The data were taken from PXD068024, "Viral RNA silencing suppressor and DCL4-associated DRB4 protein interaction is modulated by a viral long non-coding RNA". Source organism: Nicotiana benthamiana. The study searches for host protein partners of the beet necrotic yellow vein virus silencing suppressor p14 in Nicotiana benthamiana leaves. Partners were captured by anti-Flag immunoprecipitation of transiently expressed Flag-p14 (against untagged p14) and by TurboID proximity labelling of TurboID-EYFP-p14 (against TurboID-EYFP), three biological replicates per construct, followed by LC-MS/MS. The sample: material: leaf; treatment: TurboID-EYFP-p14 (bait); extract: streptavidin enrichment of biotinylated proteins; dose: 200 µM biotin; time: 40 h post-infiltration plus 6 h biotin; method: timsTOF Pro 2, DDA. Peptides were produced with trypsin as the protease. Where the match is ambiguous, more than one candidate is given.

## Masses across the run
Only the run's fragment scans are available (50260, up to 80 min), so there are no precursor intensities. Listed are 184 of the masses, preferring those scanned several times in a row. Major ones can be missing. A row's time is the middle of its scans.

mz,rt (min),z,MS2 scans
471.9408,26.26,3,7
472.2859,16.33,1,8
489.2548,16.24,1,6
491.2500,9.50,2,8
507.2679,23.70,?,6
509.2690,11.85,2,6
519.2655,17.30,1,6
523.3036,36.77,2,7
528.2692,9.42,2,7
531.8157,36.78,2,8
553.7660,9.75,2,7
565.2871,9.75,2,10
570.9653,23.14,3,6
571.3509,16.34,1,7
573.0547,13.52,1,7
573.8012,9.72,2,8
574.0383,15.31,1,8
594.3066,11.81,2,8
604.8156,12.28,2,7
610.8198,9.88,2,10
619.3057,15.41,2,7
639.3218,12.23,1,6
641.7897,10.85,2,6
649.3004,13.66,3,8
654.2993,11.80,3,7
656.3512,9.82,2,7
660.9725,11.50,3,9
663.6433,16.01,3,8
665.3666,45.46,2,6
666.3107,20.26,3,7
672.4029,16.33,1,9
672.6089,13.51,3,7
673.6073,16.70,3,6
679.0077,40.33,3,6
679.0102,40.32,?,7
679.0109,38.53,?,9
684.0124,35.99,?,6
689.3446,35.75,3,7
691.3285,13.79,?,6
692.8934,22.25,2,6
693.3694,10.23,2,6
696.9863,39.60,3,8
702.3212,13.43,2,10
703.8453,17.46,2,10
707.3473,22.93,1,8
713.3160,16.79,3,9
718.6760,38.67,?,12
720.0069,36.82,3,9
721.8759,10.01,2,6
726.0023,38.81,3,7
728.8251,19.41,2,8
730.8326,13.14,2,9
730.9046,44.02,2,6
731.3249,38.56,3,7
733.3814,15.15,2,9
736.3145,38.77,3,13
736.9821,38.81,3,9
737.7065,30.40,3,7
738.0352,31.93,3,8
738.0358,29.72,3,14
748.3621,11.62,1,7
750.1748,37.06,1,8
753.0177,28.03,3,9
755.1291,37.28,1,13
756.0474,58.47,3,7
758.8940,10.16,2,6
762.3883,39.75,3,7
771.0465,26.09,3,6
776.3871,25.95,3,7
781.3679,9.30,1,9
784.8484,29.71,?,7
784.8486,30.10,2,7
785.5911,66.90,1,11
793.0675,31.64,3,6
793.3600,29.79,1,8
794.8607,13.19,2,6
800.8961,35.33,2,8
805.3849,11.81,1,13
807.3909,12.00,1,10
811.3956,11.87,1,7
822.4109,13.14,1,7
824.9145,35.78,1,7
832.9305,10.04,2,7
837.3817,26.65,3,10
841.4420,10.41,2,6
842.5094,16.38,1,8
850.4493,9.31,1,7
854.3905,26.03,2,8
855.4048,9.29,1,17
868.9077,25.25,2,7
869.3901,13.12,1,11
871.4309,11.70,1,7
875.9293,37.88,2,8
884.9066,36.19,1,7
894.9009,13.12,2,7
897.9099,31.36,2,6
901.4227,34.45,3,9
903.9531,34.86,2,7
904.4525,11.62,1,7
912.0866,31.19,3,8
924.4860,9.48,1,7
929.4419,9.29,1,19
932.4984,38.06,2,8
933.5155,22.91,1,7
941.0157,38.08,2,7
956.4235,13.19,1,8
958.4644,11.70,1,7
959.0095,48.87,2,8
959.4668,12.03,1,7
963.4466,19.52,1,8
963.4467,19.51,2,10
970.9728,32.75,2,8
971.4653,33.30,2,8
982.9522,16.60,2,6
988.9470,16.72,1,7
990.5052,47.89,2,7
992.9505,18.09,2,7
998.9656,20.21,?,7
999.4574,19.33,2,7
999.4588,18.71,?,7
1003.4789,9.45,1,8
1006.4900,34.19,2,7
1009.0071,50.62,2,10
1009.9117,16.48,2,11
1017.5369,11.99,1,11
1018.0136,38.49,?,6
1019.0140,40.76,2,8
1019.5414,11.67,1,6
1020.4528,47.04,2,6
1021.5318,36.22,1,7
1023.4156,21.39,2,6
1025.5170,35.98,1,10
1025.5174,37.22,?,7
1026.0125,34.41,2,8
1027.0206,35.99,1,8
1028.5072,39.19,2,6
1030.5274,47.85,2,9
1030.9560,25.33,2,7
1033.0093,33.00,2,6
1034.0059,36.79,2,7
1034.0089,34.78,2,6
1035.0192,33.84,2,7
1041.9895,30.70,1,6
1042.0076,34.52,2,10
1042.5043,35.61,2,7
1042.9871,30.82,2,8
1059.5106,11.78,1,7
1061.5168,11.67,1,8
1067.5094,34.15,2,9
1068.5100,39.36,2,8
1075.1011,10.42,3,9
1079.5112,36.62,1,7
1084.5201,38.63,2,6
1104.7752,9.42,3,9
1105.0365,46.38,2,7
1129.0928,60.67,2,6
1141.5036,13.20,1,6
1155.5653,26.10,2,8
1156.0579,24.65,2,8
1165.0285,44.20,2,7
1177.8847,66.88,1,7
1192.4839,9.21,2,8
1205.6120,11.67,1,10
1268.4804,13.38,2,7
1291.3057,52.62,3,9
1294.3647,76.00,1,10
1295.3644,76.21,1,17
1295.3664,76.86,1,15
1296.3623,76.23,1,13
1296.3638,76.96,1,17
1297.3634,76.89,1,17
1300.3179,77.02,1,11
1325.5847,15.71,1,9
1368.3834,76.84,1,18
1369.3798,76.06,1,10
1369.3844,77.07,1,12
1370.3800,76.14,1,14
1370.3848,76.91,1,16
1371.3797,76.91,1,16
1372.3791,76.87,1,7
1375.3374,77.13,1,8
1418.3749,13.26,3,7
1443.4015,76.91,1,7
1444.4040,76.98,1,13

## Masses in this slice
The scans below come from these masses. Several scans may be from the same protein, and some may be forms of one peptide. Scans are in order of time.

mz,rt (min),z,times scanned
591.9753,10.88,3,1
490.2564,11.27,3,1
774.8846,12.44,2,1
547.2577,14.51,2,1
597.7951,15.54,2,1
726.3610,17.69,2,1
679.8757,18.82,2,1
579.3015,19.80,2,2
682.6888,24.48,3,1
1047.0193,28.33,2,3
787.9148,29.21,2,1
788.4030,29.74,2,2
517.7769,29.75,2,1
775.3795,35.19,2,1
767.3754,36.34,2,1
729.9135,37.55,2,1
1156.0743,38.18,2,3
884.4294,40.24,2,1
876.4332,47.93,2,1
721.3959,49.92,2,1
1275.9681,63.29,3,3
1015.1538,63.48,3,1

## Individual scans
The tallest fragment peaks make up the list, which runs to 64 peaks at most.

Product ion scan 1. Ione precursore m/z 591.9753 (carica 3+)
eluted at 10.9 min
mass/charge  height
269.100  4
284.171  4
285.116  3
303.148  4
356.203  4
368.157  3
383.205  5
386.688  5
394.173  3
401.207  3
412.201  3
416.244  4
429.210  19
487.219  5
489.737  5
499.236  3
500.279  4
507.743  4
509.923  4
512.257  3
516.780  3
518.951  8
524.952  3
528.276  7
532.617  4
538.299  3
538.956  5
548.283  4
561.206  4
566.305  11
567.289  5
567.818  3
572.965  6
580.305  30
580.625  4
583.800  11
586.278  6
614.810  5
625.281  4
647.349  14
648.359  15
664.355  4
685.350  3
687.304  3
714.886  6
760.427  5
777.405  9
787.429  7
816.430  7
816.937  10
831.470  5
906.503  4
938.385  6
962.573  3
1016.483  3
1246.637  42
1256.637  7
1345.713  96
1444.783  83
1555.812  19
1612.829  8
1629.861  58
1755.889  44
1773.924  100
Possible identities:
* GSGQVVDGDKAIVYTHK [0.99]
Protein: Delta-1-pyrroline-5-carboxylate synthase (LOC107773204, A0A1S3Y7A1, Nicotiana tabacum)
Ion assignments: 284.17: y2 | 416.24: y7²⁺ | 429.21: b5 | 499.24: b11-NH3²⁺ | 500.28: a6 | 507.74: b11²⁺ | 524.95: y14³⁺ | 528.28: b6 | 548.28: y4 | 566.31: y10²⁺ | 572.97: y16³⁺ | 614.81: y11-H2O²⁺ | 647.35: y5 | 664.36: y12-H2O²⁺ | 760.43: y6 | 831.47: y7 | 1246.64: y11 | 1345.71: y12 | 1444.78: y13 | 1555.81: y14-NH3 | 1612.83: y15-NH3 | 1629.86: y15

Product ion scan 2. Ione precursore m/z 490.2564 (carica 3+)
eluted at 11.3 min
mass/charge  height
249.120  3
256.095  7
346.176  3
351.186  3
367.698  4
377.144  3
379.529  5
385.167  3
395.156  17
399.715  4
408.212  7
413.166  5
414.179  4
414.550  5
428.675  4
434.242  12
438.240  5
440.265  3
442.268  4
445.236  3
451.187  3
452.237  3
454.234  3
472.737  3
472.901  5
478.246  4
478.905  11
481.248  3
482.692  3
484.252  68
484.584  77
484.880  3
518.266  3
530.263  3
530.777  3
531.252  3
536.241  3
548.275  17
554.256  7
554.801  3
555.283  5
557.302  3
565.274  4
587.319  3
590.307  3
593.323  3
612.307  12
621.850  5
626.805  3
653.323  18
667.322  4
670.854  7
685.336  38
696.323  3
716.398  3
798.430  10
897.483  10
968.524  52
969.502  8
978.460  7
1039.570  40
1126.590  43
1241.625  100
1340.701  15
Possible identities:
* QVDSAAVLHNASTR [0.99]
Protein: Delta-1-pyrroline-5-carboxylate synthase (LOC107773204, A0A1S3Y7A1, Nicotiana tabacum)
Ion assignments: 346.18: y3-NH3 | 399.72: y7²⁺ | 413.17: b4-NH3 | 414.55: y12³⁺ | 434.24: y4 | 452.24: b9-H2O²⁺ | 484.25: precursor-H2O³⁺ | 484.58: precursor-NH3³⁺ | 518.27: b10²⁺ | 530.26: y5-H2O | 531.25: y5-NH3 | 548.28: y5 | 554.26: b6-H2O | 554.80: y11-H2O²⁺ | 555.28: y11-NH3²⁺ | 612.31: y12-H2O²⁺ | 653.32: b7-H2O | 667.32: y6-H2O | 670.85: y13²⁺ | 685.34: y6 | 798.43: y7 | 897.48: y8 | 968.52: y9 | 1039.57: y10 | 1126.59: y11 | 1241.63: y12 | 1340.70: y13

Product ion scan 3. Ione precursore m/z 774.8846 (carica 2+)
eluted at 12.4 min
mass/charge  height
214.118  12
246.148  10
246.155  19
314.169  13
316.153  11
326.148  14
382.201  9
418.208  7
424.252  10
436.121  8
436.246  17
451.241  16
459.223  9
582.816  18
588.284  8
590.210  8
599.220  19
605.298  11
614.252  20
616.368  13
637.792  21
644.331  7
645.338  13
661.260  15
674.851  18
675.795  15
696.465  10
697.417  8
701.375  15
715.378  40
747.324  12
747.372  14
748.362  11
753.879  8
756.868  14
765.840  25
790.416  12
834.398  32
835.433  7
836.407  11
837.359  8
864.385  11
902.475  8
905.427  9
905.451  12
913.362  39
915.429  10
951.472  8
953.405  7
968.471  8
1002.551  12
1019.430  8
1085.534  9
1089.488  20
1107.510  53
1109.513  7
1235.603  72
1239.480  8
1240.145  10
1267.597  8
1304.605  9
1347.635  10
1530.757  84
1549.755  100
Possible identities:
* EAIKW[+15.9949]ASTGDIDAR [0.90]
Protein: Delta-1-pyrroline-5-carboxylate synthase (LOC107773204, A0A1S3Y7A1, Nicotiana tabacum)
Ion assignments: 246.16: y2 | 314.17: b3 | 424.25: b4-H2O | 644.33: b5 | 674.85: y12²⁺ | 715.38: b6 | 747.37: y7 | 834.40: y8 | 905.43: y9 | 1089.49: y10-H2O | 1107.51: y10 | 1235.60: y11

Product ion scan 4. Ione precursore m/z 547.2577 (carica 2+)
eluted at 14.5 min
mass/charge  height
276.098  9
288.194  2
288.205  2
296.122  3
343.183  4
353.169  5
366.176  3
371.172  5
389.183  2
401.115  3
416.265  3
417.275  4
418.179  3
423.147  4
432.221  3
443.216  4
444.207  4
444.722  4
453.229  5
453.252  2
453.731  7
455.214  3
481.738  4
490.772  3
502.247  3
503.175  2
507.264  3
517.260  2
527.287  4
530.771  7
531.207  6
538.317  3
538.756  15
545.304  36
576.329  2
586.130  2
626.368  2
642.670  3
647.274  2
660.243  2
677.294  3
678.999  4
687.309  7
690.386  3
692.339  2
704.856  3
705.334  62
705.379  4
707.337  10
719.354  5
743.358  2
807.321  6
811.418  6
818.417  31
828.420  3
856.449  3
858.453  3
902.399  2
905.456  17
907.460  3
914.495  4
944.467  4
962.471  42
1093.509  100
Possible identities:
* MGSLC[+57.0215]EQIR [0.99]
Protein: Delta-1-pyrroline-5-carboxylate synthase (LOC107773204, A0A1S3Y7A1, Nicotiana tabacum)
Ion assignments: 276.10: b3 | 288.21: y2 | 353.17: y5²⁺ | 371.17: b4-H2O | 389.18: b4 | 416.27: y3 | 444.72: y7-NH3²⁺ | 453.23: y7²⁺ | 481.74: y8²⁺ | 527.29: y4-H2O | 531.21: b5-H2O | 538.76: precursor-NH3²⁺ | 545.30: y4 | 660.24: b6-H2O | 705.33: y5 | 818.42: y6 | 905.46: y7 | 944.47: y8-H2O | 962.47: y8 | 1093.51: precursor

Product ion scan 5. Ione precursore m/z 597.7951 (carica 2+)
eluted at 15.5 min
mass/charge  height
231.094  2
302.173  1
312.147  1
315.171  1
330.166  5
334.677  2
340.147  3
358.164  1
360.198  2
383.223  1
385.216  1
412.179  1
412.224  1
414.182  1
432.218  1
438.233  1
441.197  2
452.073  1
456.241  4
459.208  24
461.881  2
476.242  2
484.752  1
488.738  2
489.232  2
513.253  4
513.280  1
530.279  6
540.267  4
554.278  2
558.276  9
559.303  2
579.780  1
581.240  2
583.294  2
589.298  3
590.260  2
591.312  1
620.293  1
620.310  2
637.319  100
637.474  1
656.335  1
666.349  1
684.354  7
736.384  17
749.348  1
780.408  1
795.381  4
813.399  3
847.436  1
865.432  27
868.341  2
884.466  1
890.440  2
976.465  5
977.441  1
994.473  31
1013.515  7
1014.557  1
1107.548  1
Possible identities:
* SLEEVPKTEY [0.99]
Protein: Biotin carboxyl carrier protein of acetyl-CoA carboxylase (LOC104239501, A0A1U7XZP5, Nicotiana sylvestris)
Ion assignments: 302.17: a3 | 330.17: b3 | 441.20: b4-H2O | 459.21: b4 | 488.74: y8-H2O²⁺ | 489.23: y8-NH3²⁺ | 530.28: a5 | 540.27: y4 | 554.28: y9²⁺ | 558.28: b5 | 620.29: y5-NH3 | 637.32: y5 | 736.38: y6 | 865.43: y7 | 884.47: b8 | 976.47: y8-H2O | 977.44: y8-NH3 | 994.47: y8 | 1013.52: b9 | 1107.55: y9

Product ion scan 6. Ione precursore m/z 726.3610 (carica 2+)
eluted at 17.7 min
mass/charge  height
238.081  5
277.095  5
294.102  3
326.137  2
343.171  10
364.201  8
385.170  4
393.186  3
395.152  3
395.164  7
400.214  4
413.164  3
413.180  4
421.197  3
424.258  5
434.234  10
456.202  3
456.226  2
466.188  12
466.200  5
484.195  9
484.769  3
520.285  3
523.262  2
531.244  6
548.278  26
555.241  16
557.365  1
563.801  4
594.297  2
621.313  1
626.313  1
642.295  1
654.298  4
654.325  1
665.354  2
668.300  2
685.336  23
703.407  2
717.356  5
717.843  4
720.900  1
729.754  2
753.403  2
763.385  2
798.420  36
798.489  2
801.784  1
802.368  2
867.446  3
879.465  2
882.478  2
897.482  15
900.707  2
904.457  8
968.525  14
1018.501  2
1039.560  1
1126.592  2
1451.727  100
Relative to scan 2, the neutral mass is about 17.04 Da lighter. Shared peaks include scan 2's y4, y5, y6, y7, y8, y9, y10 and y11.
Possible identities:
* [-17.0265]-QVDSAAVLHNASTR [0.99]
Protein: Delta-1-pyrroline-5-carboxylate synthase (LOC107773204, A0A1S3Y7A1, Nicotiana tabacum)
Ion assignments: 326.14: b3 | 385.17: a4 | 395.15: b4-H2O | 413.16: b4 | 434.23: y4 | 466.19: b5-H2O | 484.77: y9²⁺ | 520.29: y10²⁺ | 531.24: y5-NH3 | 548.28: y5 | 555.24: b6 | 563.80: y11²⁺ | 621.31: y12²⁺ | 685.34: y6 | 717.36: precursor-H2O²⁺ | 717.84: precursor-NH3²⁺ | 798.42: y7 | 897.48: y8 | 904.46: b9 | 968.53: y9 | 1018.50: b10 | 1039.56: y10 | 1126.59: y11 | 1451.73: precursor

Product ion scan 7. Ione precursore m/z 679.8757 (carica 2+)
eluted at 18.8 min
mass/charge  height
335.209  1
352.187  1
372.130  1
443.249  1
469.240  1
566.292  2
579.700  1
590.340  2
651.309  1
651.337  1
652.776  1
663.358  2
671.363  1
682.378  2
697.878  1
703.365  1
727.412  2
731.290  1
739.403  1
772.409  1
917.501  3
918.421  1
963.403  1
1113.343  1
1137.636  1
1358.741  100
Possible identities:
* GLRDTIASGIEAR [0.90]
Protein: alanine transaminase (LOC104244390, A0A1U7YH02, Nicotiana sylvestris)
Ion assignments: 352.19: y7²⁺ | 671.36: precursor-NH3²⁺ | 703.37: y7 | 727.41: b7 | 917.50: y9 | 1358.74: precursor

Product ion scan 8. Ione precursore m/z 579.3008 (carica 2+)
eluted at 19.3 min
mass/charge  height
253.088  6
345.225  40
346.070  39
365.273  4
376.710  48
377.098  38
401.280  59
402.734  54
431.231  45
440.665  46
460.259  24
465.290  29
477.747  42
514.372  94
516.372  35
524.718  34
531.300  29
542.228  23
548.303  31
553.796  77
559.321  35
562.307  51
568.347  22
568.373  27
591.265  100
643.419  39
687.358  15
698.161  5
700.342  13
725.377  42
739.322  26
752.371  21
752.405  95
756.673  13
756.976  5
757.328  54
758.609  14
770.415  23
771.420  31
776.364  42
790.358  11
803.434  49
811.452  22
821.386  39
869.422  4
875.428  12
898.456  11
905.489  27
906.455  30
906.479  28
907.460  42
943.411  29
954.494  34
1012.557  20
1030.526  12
Possible identities:
* [-17.0265]-QKDC[+57.0215]EILIR [0.95]
Protein: Biotin carboxyl carrier protein of acetyl-CoA carboxylase (LOC104239501, A0A1U7XZP5, Nicotiana sylvestris)
Ion assignments: 401.28: y3 | 514.37: y4 | 643.42: y5 | 739.32: b6-H2O | 757.33: b6 | 803.43: y6

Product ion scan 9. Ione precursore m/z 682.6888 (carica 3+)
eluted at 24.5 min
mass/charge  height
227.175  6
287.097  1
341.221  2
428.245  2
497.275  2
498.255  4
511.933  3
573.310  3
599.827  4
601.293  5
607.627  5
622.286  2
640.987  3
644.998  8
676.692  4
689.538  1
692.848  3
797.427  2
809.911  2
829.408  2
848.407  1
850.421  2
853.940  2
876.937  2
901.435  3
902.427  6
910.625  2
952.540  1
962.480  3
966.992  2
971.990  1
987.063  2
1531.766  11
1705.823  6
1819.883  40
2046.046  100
Possible identities:
* LINSSFADLQKPQGDLDGK [0.90]
Protein: Delta-1-pyrroline-5-carboxylate synthase (LOC107773204, A0A1S3Y7A1, Nicotiana tabacum)
Ion assignments: 227.18: b2 | 341.22: b3 | 428.25: b4 | 497.28: b5-H2O | 498.26: b5-NH3 | 599.83: y11²⁺ | 645.00: y18³⁺ | 676.69: precursor-H2O³⁺ | 692.85: y13²⁺ | 809.91: y15²⁺ | 829.41: y8 | 848.41: b8 | 901.44: y17-H2O²⁺ | 966.99: y18²⁺ | 1531.77: y14 | 1705.82: y16 | 1819.88: y17 | 2046.05: precursor

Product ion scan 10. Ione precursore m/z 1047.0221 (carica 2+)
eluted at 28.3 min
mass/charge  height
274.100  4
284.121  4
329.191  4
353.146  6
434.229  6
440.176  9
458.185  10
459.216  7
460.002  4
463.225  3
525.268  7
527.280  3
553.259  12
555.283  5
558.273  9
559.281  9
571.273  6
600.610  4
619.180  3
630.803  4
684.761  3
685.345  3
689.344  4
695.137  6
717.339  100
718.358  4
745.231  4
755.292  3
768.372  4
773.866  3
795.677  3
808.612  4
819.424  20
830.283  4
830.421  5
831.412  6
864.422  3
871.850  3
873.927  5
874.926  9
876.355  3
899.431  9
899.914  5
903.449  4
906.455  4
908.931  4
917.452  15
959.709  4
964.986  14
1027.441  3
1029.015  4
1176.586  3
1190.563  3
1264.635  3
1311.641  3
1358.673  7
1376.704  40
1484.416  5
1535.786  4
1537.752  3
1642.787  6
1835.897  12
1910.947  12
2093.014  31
Compared with scan 5, this peptide measures about 898.45 Da heavier. The peaks in common include scan 5's b4 and b5. Moved by the same mass: that scan's y5 to 1535.79 (y14 here).
Possible identities:
* SLEEVPKTEYSIPDASSIQ [0.80]
* something else [0.20]
Protein: Biotin carboxyl carrier protein of acetyl-CoA carboxylase (LOC104239501, A0A1U7XZP5, Nicotiana sylvestris), if the peptide is right
Ion assignments: 434.23: y4 | 459.22: b4 | 558.27: b5 | 571.27: PDASSI internal | 717.34: y7 | 768.37: y14²⁺ | 830.42: y8 | 873.93: b16²⁺ | 899.43: y9-H2O | 908.93: b17-NH3²⁺ | 917.45: y9 | 964.99: b18-H2O²⁺ | 1176.59: b10 | 1358.67: b12-H2O | 1376.70: b12 | 1535.79: y14 | 1642.79: b15-NH3

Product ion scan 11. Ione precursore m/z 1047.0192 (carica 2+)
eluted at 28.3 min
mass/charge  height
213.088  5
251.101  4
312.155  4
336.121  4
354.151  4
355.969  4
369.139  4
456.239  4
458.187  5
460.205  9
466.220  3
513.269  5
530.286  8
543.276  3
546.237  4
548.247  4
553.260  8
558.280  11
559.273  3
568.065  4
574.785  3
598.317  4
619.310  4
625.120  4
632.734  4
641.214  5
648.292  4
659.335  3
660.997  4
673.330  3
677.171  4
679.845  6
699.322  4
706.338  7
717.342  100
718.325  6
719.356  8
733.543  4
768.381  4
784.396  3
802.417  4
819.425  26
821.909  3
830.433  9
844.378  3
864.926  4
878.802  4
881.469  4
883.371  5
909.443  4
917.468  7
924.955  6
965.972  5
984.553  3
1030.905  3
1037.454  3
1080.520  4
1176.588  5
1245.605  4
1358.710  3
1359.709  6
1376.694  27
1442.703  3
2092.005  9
Possible identities:
* SLEEVPKTEYSIPDASSIQ [0.90]
Protein: Biotin carboxyl carrier protein of acetyl-CoA carboxylase (LOC104239501, A0A1U7XZP5, Nicotiana sylvestris)
Ion assignments: 213.09: PD internal | 251.10: YS internal | 312.16: b3-H2O | 458.19: PDASS internal | 530.29: a5 | 558.28: b5 | 619.31: PKTEY internal | 679.85: b12-H2O²⁺ | 699.32: y7-H2O | 706.34: PKTEYS internal | 717.34: y7 | 768.38: y14²⁺ | 821.91: b15-NH3²⁺ | 830.43: y8 | 864.93: b16-H2O²⁺ | 917.47: y9 | 1080.52: y10 | 1176.59: b10 | 1245.61: b11-H2O | 1358.71: b12-H2O | 1376.69: b12

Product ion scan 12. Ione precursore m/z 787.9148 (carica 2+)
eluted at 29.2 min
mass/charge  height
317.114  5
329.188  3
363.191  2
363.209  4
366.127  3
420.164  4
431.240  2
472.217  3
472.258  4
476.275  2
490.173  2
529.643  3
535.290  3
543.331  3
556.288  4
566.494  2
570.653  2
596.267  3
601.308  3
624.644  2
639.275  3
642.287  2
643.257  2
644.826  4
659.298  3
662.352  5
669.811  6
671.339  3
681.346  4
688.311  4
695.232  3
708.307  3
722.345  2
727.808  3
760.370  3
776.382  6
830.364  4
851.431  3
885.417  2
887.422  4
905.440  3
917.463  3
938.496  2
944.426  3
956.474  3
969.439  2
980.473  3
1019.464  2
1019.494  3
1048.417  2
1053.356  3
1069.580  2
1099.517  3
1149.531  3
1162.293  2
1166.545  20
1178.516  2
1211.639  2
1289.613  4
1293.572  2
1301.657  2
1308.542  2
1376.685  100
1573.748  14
Possible identities:
* VVPIFNENDAISTR [0.99]
Protein: Delta-1-pyrroline-5-carboxylate synthase (LOC107773204, A0A1S3Y7A1, Nicotiana tabacum)
Ion assignments: 472.26: PIFN internal | 476.28: y4 | 662.35: y6 | 776.38: y7 | 887.42: y8-H2O | 905.44: y8 | 1019.46: y9 | 1149.53: y10-NH3 | 1166.55: y10 | 1376.69: y12

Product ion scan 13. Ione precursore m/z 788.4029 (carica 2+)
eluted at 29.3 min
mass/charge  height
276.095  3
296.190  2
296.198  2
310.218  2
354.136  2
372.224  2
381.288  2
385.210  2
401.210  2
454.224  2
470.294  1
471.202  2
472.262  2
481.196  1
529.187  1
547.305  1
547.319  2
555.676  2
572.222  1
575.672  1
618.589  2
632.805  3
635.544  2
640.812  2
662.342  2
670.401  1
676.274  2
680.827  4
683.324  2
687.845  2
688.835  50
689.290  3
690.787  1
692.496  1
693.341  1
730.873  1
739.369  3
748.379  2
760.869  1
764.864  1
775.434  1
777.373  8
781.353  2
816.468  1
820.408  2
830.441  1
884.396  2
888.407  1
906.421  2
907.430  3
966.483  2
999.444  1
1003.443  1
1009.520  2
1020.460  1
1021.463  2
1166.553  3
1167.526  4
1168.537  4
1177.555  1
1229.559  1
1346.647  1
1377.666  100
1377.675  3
Against scan 12, the neutral mass is about 0.98 Da heavier. Recurring here: scan 12's y6. Moved by the same mass: scan 12's y7 to 777.37, y8 to 906.42, y9 to 1020.46, y10 to 1167.53, y12 to 1377.67.
Possible identities:
* VVPIFNEN[+0.9840]DAISTR [0.99]
Protein: Delta-1-pyrroline-5-carboxylate synthase (LOC107773204, A0A1S3Y7A1, Nicotiana tabacum)
Ion assignments: 296.20: b3 | 547.32: y5 | 640.81: y11²⁺ | 662.34: y6 | 670.40: b6 | 680.83: y12-NH3²⁺ | 777.37: y7 | 888.41: y8-H2O | 906.42: y8 | 1003.44: y9-NH3 | 1020.46: y9 | 1167.53: y10 | 1168.54: y10 iso1 | 1377.67: y12

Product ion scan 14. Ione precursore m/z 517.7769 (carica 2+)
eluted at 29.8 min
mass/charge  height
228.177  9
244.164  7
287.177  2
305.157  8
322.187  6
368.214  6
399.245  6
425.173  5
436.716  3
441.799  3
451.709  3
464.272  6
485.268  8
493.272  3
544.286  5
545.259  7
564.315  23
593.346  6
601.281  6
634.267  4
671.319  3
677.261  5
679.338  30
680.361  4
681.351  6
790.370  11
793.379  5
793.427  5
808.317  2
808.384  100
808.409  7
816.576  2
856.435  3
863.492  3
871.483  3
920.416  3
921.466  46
Possible identities:
* LLEDEIFR [0.99]
Protein: Sister chromatid cohesion 1 protein 4 isoform X1 (LOC104223783, A0A1U7WG28, Nicotiana sylvestris)
Ion assignments: 305.16: y2-NH3 | 322.19: y2 | 564.32: y4 | 679.34: y5 | 790.37: y6-H2O | 808.38: y6 | 921.47: y7

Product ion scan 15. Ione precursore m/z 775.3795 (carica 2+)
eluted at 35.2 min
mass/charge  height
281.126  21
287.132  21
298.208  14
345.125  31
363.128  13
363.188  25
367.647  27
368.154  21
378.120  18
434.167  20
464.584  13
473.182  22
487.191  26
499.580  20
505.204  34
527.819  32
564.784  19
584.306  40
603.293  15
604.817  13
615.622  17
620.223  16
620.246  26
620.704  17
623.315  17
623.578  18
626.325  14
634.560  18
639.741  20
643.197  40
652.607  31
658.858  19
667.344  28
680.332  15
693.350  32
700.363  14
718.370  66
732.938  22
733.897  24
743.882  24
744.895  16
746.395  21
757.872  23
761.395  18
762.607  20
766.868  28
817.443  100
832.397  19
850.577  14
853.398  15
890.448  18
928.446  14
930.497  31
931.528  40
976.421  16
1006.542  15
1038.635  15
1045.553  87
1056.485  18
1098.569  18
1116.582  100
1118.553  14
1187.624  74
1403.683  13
Possible identities:
* M[+15.9949]SQAADLVELVDSR [0.85]
* something else [0.15]
Protein: Biotin carboxyl carrier protein of acetyl-CoA carboxylase (LOC104239501, A0A1U7XZP5, Nicotiana sylvestris)
Ion assignments: 287.13: SQA internal | 345.13: b3-H2O | 363.13: b3 | 434.17: b4 | 487.19: b5-H2O | 505.20: b5 | 620.22: b6 | 693.35: y13-NH3²⁺ | 700.36: y6-H2O | 718.37: y6 | 766.87: precursor-NH3²⁺ | 817.44: y7 | 832.40: b8 | 1045.55: y9 | 1056.49: b10-H2O | 1098.57: y10-H2O | 1116.58: y10 | 1187.62: y11

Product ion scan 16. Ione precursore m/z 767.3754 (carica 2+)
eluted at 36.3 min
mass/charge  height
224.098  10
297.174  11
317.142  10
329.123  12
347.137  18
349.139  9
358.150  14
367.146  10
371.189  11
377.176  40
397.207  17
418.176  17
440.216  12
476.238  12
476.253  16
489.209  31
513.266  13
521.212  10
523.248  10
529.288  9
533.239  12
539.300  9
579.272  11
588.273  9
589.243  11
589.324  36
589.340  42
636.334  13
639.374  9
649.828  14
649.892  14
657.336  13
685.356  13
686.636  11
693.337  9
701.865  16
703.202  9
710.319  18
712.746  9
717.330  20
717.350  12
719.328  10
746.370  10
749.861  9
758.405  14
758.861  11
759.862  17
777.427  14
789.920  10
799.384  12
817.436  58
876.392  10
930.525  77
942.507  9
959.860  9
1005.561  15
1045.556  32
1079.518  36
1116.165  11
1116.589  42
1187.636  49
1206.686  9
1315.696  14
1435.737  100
Against scan 15, this peptide measures about 16.01 Da lighter. Shared peaks include scan 15's y7, y9, y10 and y11.
Possible identities:
* MSQAADLVELVDSR [0.99]
Protein: Biotin carboxyl carrier protein of acetyl-CoA carboxylase (LOC104239501, A0A1U7XZP5, Nicotiana sylvestris)
Ion assignments: 329.12: b3-H2O | 347.14: b3 | 377.18: y3 | 418.18: b4 | 476.25: y4 | 489.21: b5 | 589.32: y5 | 649.83: y12-NH3²⁺ | 693.34: y13-NH3²⁺ | 701.87: y13²⁺ | 717.33: b7 | 758.86: precursor-NH3²⁺ | 817.44: y7 | 930.53: y8 | 1045.56: y9 | 1116.59: y10 | 1187.64: y11 | 1315.70: y12

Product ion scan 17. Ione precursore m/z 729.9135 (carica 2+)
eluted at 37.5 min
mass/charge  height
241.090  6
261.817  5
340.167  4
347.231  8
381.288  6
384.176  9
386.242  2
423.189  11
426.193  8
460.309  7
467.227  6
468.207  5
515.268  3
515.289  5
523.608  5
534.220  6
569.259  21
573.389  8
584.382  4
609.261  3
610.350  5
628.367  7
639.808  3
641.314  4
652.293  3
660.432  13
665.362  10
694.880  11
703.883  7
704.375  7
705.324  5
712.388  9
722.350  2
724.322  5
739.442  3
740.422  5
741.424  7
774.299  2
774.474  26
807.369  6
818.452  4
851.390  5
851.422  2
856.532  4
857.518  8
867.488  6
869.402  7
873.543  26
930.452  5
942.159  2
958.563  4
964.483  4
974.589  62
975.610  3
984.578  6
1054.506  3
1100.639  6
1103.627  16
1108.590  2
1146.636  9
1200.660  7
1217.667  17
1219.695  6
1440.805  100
Possible identities:
* QLNETVNSLLSLK [0.99]
Protein: a variant or close relative of Delta-1-pyrroline-5-carboxylate synthase (LOC107773204, A0A1S3Y7A1, Nicotiana tabacum)
Ion assignments: 347.23: y3 | 460.31: y4 | 467.23: b4-H2O | 468.21: b4-NH3 | 569.26: b5-NH3 | 573.39: y5 | 660.43: y6 | 774.47: y7 | 869.40: b8-NH3 | 873.54: y8 | 974.59: y9 | 1103.63: y10 | 1200.66: y11-NH3 | 1217.67: y11

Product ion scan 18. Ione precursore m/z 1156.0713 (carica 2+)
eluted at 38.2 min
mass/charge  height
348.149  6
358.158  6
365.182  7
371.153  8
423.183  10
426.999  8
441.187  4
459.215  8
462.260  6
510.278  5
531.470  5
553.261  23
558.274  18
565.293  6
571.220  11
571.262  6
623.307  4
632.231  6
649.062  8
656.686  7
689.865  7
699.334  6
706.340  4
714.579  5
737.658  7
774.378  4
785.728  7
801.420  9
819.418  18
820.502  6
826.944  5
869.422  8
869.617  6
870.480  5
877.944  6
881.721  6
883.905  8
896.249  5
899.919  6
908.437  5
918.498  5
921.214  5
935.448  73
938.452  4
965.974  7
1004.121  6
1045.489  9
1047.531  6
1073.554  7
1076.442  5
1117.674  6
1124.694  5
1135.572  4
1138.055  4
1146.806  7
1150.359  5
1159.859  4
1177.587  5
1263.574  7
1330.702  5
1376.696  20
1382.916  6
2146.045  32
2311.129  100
Compared with scan 11, the neutral mass is about 218.10 Da heavier. Shared peaks include that scan's b5 and b12. Shifted by that mass: scan 11's y7 to 935.45 (y9 here), y9 to 1135.57 (y11 here).
Possible identities:
* SLEEVPKTEYSIPDASSIQAF [0.90]
Protein: Biotin carboxyl carrier protein of acetyl-CoA carboxylase (LOC104239501, A0A1U7XZP5, Nicotiana sylvestris)
Ion assignments: 348.15: y3-NH3 | 358.16: EEV internal | 365.18: y3 | 459.22: b4 | 558.27: b5 | 565.29: y5 | 623.31: b11-H2O²⁺ | 706.34: y7-NH3 | 908.44: b17-H2O²⁺ | 935.45: y9 | 1135.57: y11 | 1376.70: b12 | 2146.05: b20 | 2311.13: precursor

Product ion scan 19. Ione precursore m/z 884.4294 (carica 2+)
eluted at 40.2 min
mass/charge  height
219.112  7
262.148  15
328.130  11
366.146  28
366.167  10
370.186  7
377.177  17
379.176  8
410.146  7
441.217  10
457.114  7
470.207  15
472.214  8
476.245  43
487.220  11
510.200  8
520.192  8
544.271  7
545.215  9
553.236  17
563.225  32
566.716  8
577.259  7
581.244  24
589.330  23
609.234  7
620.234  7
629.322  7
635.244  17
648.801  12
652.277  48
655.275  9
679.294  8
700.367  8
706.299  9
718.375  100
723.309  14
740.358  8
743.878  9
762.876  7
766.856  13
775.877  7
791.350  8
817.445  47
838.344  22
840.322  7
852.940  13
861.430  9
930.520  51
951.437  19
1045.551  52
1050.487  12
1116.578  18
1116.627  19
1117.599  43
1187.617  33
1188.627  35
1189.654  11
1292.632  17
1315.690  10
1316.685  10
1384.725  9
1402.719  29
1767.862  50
Relative to scan 15, the neutral mass is about 218.10 Da heavier. Shared peaks include that scan's y6, y7, y9, y10 and y11. Moved by the same mass: scan 15's b4 to 652.28 (b6 here), b5 to 723.31 (b7 here), b8 to 1050.49 (b10 here).
Possible identities:
* AFM[+15.9949]SQAADLVELVDSR [0.99]
Protein: Biotin carboxyl carrier protein of acetyl-CoA carboxylase (LOC104239501, A0A1U7XZP5, Nicotiana sylvestris)
Ion assignments: 219.11: b2 | 262.15: y2 | 366.15: b3 | 377.18: y3 | 476.25: y4 | 510.20: FM[+15.9949]SQ internal | 563.23: b5-H2O | 581.24: b5 | 589.33: y5 | 635.24: b6-NH3 | 652.28: b6 | 700.37: y6-H2O | 706.30: b7-NH3 | 718.38: y6 | 723.31: b7 | 766.86: y14-NH3²⁺ | 817.45: y7 | 838.34: b8 | 930.52: y8 | 951.44: b9 | 1045.55: y9 | 1050.49: b10 | 1116.58: y10 | 1187.62: y11 | 1188.63: y11 iso1 | 1292.63: b12 | 1315.69: y12 | 1316.69: y12 iso1 | 1384.73: y13-H2O | 1402.72: y13 | 1767.86: precursor

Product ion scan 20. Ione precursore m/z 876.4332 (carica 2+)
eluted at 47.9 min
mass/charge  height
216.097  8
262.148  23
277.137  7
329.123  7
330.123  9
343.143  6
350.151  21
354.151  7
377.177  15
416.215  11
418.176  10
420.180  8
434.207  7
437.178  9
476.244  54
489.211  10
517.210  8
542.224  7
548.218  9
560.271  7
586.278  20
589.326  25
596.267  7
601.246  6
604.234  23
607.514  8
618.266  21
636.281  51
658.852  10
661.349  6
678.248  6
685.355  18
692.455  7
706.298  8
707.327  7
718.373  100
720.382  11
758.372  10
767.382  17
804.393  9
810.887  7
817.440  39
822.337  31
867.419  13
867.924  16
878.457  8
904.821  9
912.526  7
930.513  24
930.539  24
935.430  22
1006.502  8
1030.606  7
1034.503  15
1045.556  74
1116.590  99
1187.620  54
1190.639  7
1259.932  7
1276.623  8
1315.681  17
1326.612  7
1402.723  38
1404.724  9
Against scan 19, this peptide measures about 15.99 Da lighter. Shared peaks include scan 19's y6, y7, y8, y9, y10, y11, y12 and y13. Moved by the same mass: scan 19's b3 to 350.15, b6 to 636.28, b7 to 707.33, b8 to 822.34, b9 to 935.43.
Possible identities:
* AFMSQAADLVELVDSR [0.99]
Protein: Biotin carboxyl carrier protein of acetyl-CoA carboxylase (LOC104239501, A0A1U7XZP5, Nicotiana sylvestris)
Ion assignments: 216.10: SQ internal | 262.15: y2 | 350.15: b3 | 377.18: y3 | 418.18: MSQA internal | 437.18: b4 | 476.24: y4 | 548.22: b5-NH3 | 589.33: y5 | 618.27: b6-H2O | 636.28: b6 | 707.33: b7 | 718.37: y6 | 758.37: y14-H2O²⁺ | 767.38: y14²⁺ | 817.44: y7 | 822.34: b8 | 867.42: precursor-H2O²⁺ | 867.92: precursor-NH3²⁺ | 912.53: y8-H2O | 930.51: y8 | 935.43: b9 | 1006.50: a10 | 1034.50: b10 | 1045.56: y9 | 1116.59: y10 | 1187.62: y11 | 1276.62: b12 | 1315.68: y12 | 1402.72: y13

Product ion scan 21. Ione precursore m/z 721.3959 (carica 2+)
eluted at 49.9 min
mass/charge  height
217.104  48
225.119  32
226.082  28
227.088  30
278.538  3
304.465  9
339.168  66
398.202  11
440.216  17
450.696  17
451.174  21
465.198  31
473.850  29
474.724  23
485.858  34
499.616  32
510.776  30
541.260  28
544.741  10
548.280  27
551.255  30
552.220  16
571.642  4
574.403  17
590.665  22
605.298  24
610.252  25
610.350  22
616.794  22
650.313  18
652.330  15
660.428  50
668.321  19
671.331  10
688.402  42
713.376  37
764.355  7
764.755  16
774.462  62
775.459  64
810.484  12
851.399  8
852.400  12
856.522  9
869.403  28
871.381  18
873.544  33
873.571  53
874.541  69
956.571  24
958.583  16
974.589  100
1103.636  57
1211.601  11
Relative to scan 17, this peptide measures about 17.04 Da lighter. Shared peaks include that scan's y6, y7, y8, y9 and y10.
Possible identities:
* [-17.0265]-QLNETVNSLLSLK [0.99]
Protein: a variant or close relative of Delta-1-pyrroline-5-carboxylate synthase (LOC107773204, A0A1S3Y7A1, Nicotiana tabacum)
Ion assignments: 225.12: b2 | 339.17: b3 | 451.17: b4-NH3 | 551.26: b5-H2O | 552.22: b5-NH3 | 650.31: b6-H2O | 660.43: y6 | 668.32: b6 | 764.36: b7-H2O | 774.46: y7 | 851.40: b8-H2O | 856.52: y8-NH3 | 869.40: b8 | 873.54: y8 | 956.57: y9-H2O | 974.59: y9 | 1103.64: y10

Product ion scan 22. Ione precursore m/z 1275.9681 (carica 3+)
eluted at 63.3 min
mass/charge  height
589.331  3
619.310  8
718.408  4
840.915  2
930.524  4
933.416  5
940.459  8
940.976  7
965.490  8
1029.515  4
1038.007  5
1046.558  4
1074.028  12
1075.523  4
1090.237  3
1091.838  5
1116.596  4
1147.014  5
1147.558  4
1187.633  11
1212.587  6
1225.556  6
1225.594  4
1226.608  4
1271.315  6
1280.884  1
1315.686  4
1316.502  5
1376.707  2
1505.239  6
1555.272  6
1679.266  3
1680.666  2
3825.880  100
Compared with scan 20, this peptide measures about 2074.03 Da heavier. Recurring here: that scan's y5, y8, y10, y11 and y12.
Possible identities:
* SLEEVPKTEYSIPDASSIQAFMSQAADLVELVDSR [0.90]
Protein: Biotin carboxyl carrier protein of acetyl-CoA carboxylase (LOC104239501, A0A1U7XZP5, Nicotiana sylvestris)
Ion assignments: 589.33: y5 | 619.31: PKTEY internal | 840.92: y15²⁺ | 930.52: y8 | 940.46: y17²⁺ | 1029.52: b19-NH3²⁺ | 1038.01: b19²⁺ | 1075.52: y20-NH3²⁺ | 1116.60: y10 | 1187.63: y11 | 1212.59: b22²⁺ | 1225.59: y23²⁺ | 1315.69: y12 | 1376.71: b12 | 1505.24: b28²⁺ | 3825.88: precursor

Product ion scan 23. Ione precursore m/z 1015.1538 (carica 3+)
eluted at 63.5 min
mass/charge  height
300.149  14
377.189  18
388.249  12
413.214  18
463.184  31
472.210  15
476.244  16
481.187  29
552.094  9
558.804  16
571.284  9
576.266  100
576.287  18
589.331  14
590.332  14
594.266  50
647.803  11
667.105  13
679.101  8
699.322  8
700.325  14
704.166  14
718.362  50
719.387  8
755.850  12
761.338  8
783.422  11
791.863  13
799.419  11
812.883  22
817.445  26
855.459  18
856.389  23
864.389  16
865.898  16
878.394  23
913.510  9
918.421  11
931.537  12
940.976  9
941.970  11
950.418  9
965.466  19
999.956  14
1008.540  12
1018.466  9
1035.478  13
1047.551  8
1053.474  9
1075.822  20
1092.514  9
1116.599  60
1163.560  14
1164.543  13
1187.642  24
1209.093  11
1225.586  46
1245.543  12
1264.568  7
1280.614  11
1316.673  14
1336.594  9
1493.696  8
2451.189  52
Compared with scan 22, this peptide measures about 782.44 Da lighter. Shared peaks include that scan's y5, y10, y11 and y23²⁺. Shifted by that mass: that scan's b12 to 594.27 (b5 here).
Possible identities:
* TEYSIPDASSIQAFMSQAADLVELVDSR [0.90]
Protein: Biotin carboxyl carrier protein of acetyl-CoA carboxylase (LOC104239501, A0A1U7XZP5, Nicotiana sylvestris)
Ion assignments: 463.18: b4-H2O | 476.24: y4 | 481.19: b4 | 558.80: y10²⁺ | 576.27: b5-H2O | 589.33: y5 | 594.27: b5 | 718.36: y6 | 799.42: y7-H2O | 817.45: y7 | 913.51: y8-NH3 | 1116.60: y10 | 1164.54: b11 | 1187.64: y11 | 1225.59: y23²⁺ | 1316.67: y25-H2O²⁺ | 1493.70: b14-NH3

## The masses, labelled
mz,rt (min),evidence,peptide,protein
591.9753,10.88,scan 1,GSGQVVDGDKAIVYTHK,Delta-1-pyrroline-5-carboxylate synthase (A0A1S3Y7A1)
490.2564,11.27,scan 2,QVDSAAVLHNASTR,Delta-1-pyrroline-5-carboxylate synthase (A0A1S3Y7A1)
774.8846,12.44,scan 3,EAIKW[+15.9949]ASTGDIDAR,Delta-1-pyrroline-5-carboxylate synthase (A0A1S3Y7A1)
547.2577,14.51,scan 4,MGSLC[+57.0215]EQIR,Delta-1-pyrroline-5-carboxylate synthase (A0A1S3Y7A1)
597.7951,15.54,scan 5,SLEEVPKTEY,Biotin carboxyl carrier protein of acetyl-CoA carboxylase (A0A1U7XZP5)
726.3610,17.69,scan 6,[-17.0265]-QVDSAAVLHNASTR,Delta-1-pyrroline-5-carboxylate synthase (A0A1S3Y7A1)
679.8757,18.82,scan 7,GLRDTIASGIEAR,alanine transaminase (A0A1U7YH02)
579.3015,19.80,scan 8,[-17.0265]-QKDC[+57.0215]EILIR,Biotin carboxyl carrier protein of acetyl-CoA carboxylase (A0A1U7XZP5)
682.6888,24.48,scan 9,LINSSFADLQKPQGDLDGK,Delta-1-pyrroline-5-carboxylate synthase (A0A1S3Y7A1)
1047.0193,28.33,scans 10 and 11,SLEEVPKTEYSIPDASSIQ,Biotin carboxyl carrier protein of acetyl-CoA carboxylase (A0A1U7XZP5)
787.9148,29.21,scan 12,VVPIFNENDAISTR,Delta-1-pyrroline-5-carboxylate synthase (A0A1S3Y7A1)
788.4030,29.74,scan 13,VVPIFNEN[+0.9840]DAISTR,Delta-1-pyrroline-5-carboxylate synthase (A0A1S3Y7A1)
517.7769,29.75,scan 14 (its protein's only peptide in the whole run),LLEDEIFR,Sister chromatid cohesion 1 protein 4 isoform X1 (A0A1U7WG28) (rests on one peptide)
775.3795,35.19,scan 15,M[+15.9949]SQAADLVELVDSR,Biotin carboxyl carrier protein of acetyl-CoA carboxylase (A0A1U7XZP5)
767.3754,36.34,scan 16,MSQAADLVELVDSR,Biotin carboxyl carrier protein of acetyl-CoA carboxylase (A0A1U7XZP5)
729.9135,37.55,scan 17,QLNETVNSLLSLK,a variant or close relative of Delta-1-pyrroline-5-carboxylate synthase (A0A1S3Y7A1)
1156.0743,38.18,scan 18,SLEEVPKTEYSIPDASSIQAF,Biotin carboxyl carrier protein of acetyl-CoA carboxylase (A0A1U7XZP5)
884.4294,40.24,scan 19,AFM[+15.9949]SQAADLVELVDSR,Biotin carboxyl carrier protein of acetyl-CoA carboxylase (A0A1U7XZP5)
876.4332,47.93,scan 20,AFMSQAADLVELVDSR,Biotin carboxyl carrier protein of acetyl-CoA carboxylase (A0A1U7XZP5)
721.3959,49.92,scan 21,[-17.0265]-QLNETVNSLLSLK,a variant or close relative of Delta-1-pyrroline-5-carboxylate synthase (A0A1S3Y7A1)
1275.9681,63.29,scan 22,SLEEVPKTEYSIPDASSIQAFMSQAADLVELVDSR,Biotin carboxyl carrier protein of acetyl-CoA carboxylase (A0A1U7XZP5)
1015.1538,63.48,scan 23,TEYSIPDASSIQAFMSQAADLVELVDSR,Biotin carboxyl carrier protein of acetyl-CoA carboxylase (A0A1U7XZP5)

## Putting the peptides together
- Scans 1, 2, 3, 4, 6, 9, 12, 13, 17 and 21: 7 peptides of Delta-1-pyrroline-5-carboxylate synthase (LOC107773204, A0A1S3Y7A1, Nicotiana tabacum) or of its close relatives.
- Scans 5, 8, 11, 15, 16, 18, 19, 20, 22 and 23: 8 peptides of Biotin carboxyl carrier protein of acetyl-CoA carboxylase (LOC104239501, A0A1U7XZP5, Nicotiana sylvestris). These scans cover residues 78-112 and 121-129 of its 260 residues. Scan 10 may belong here too.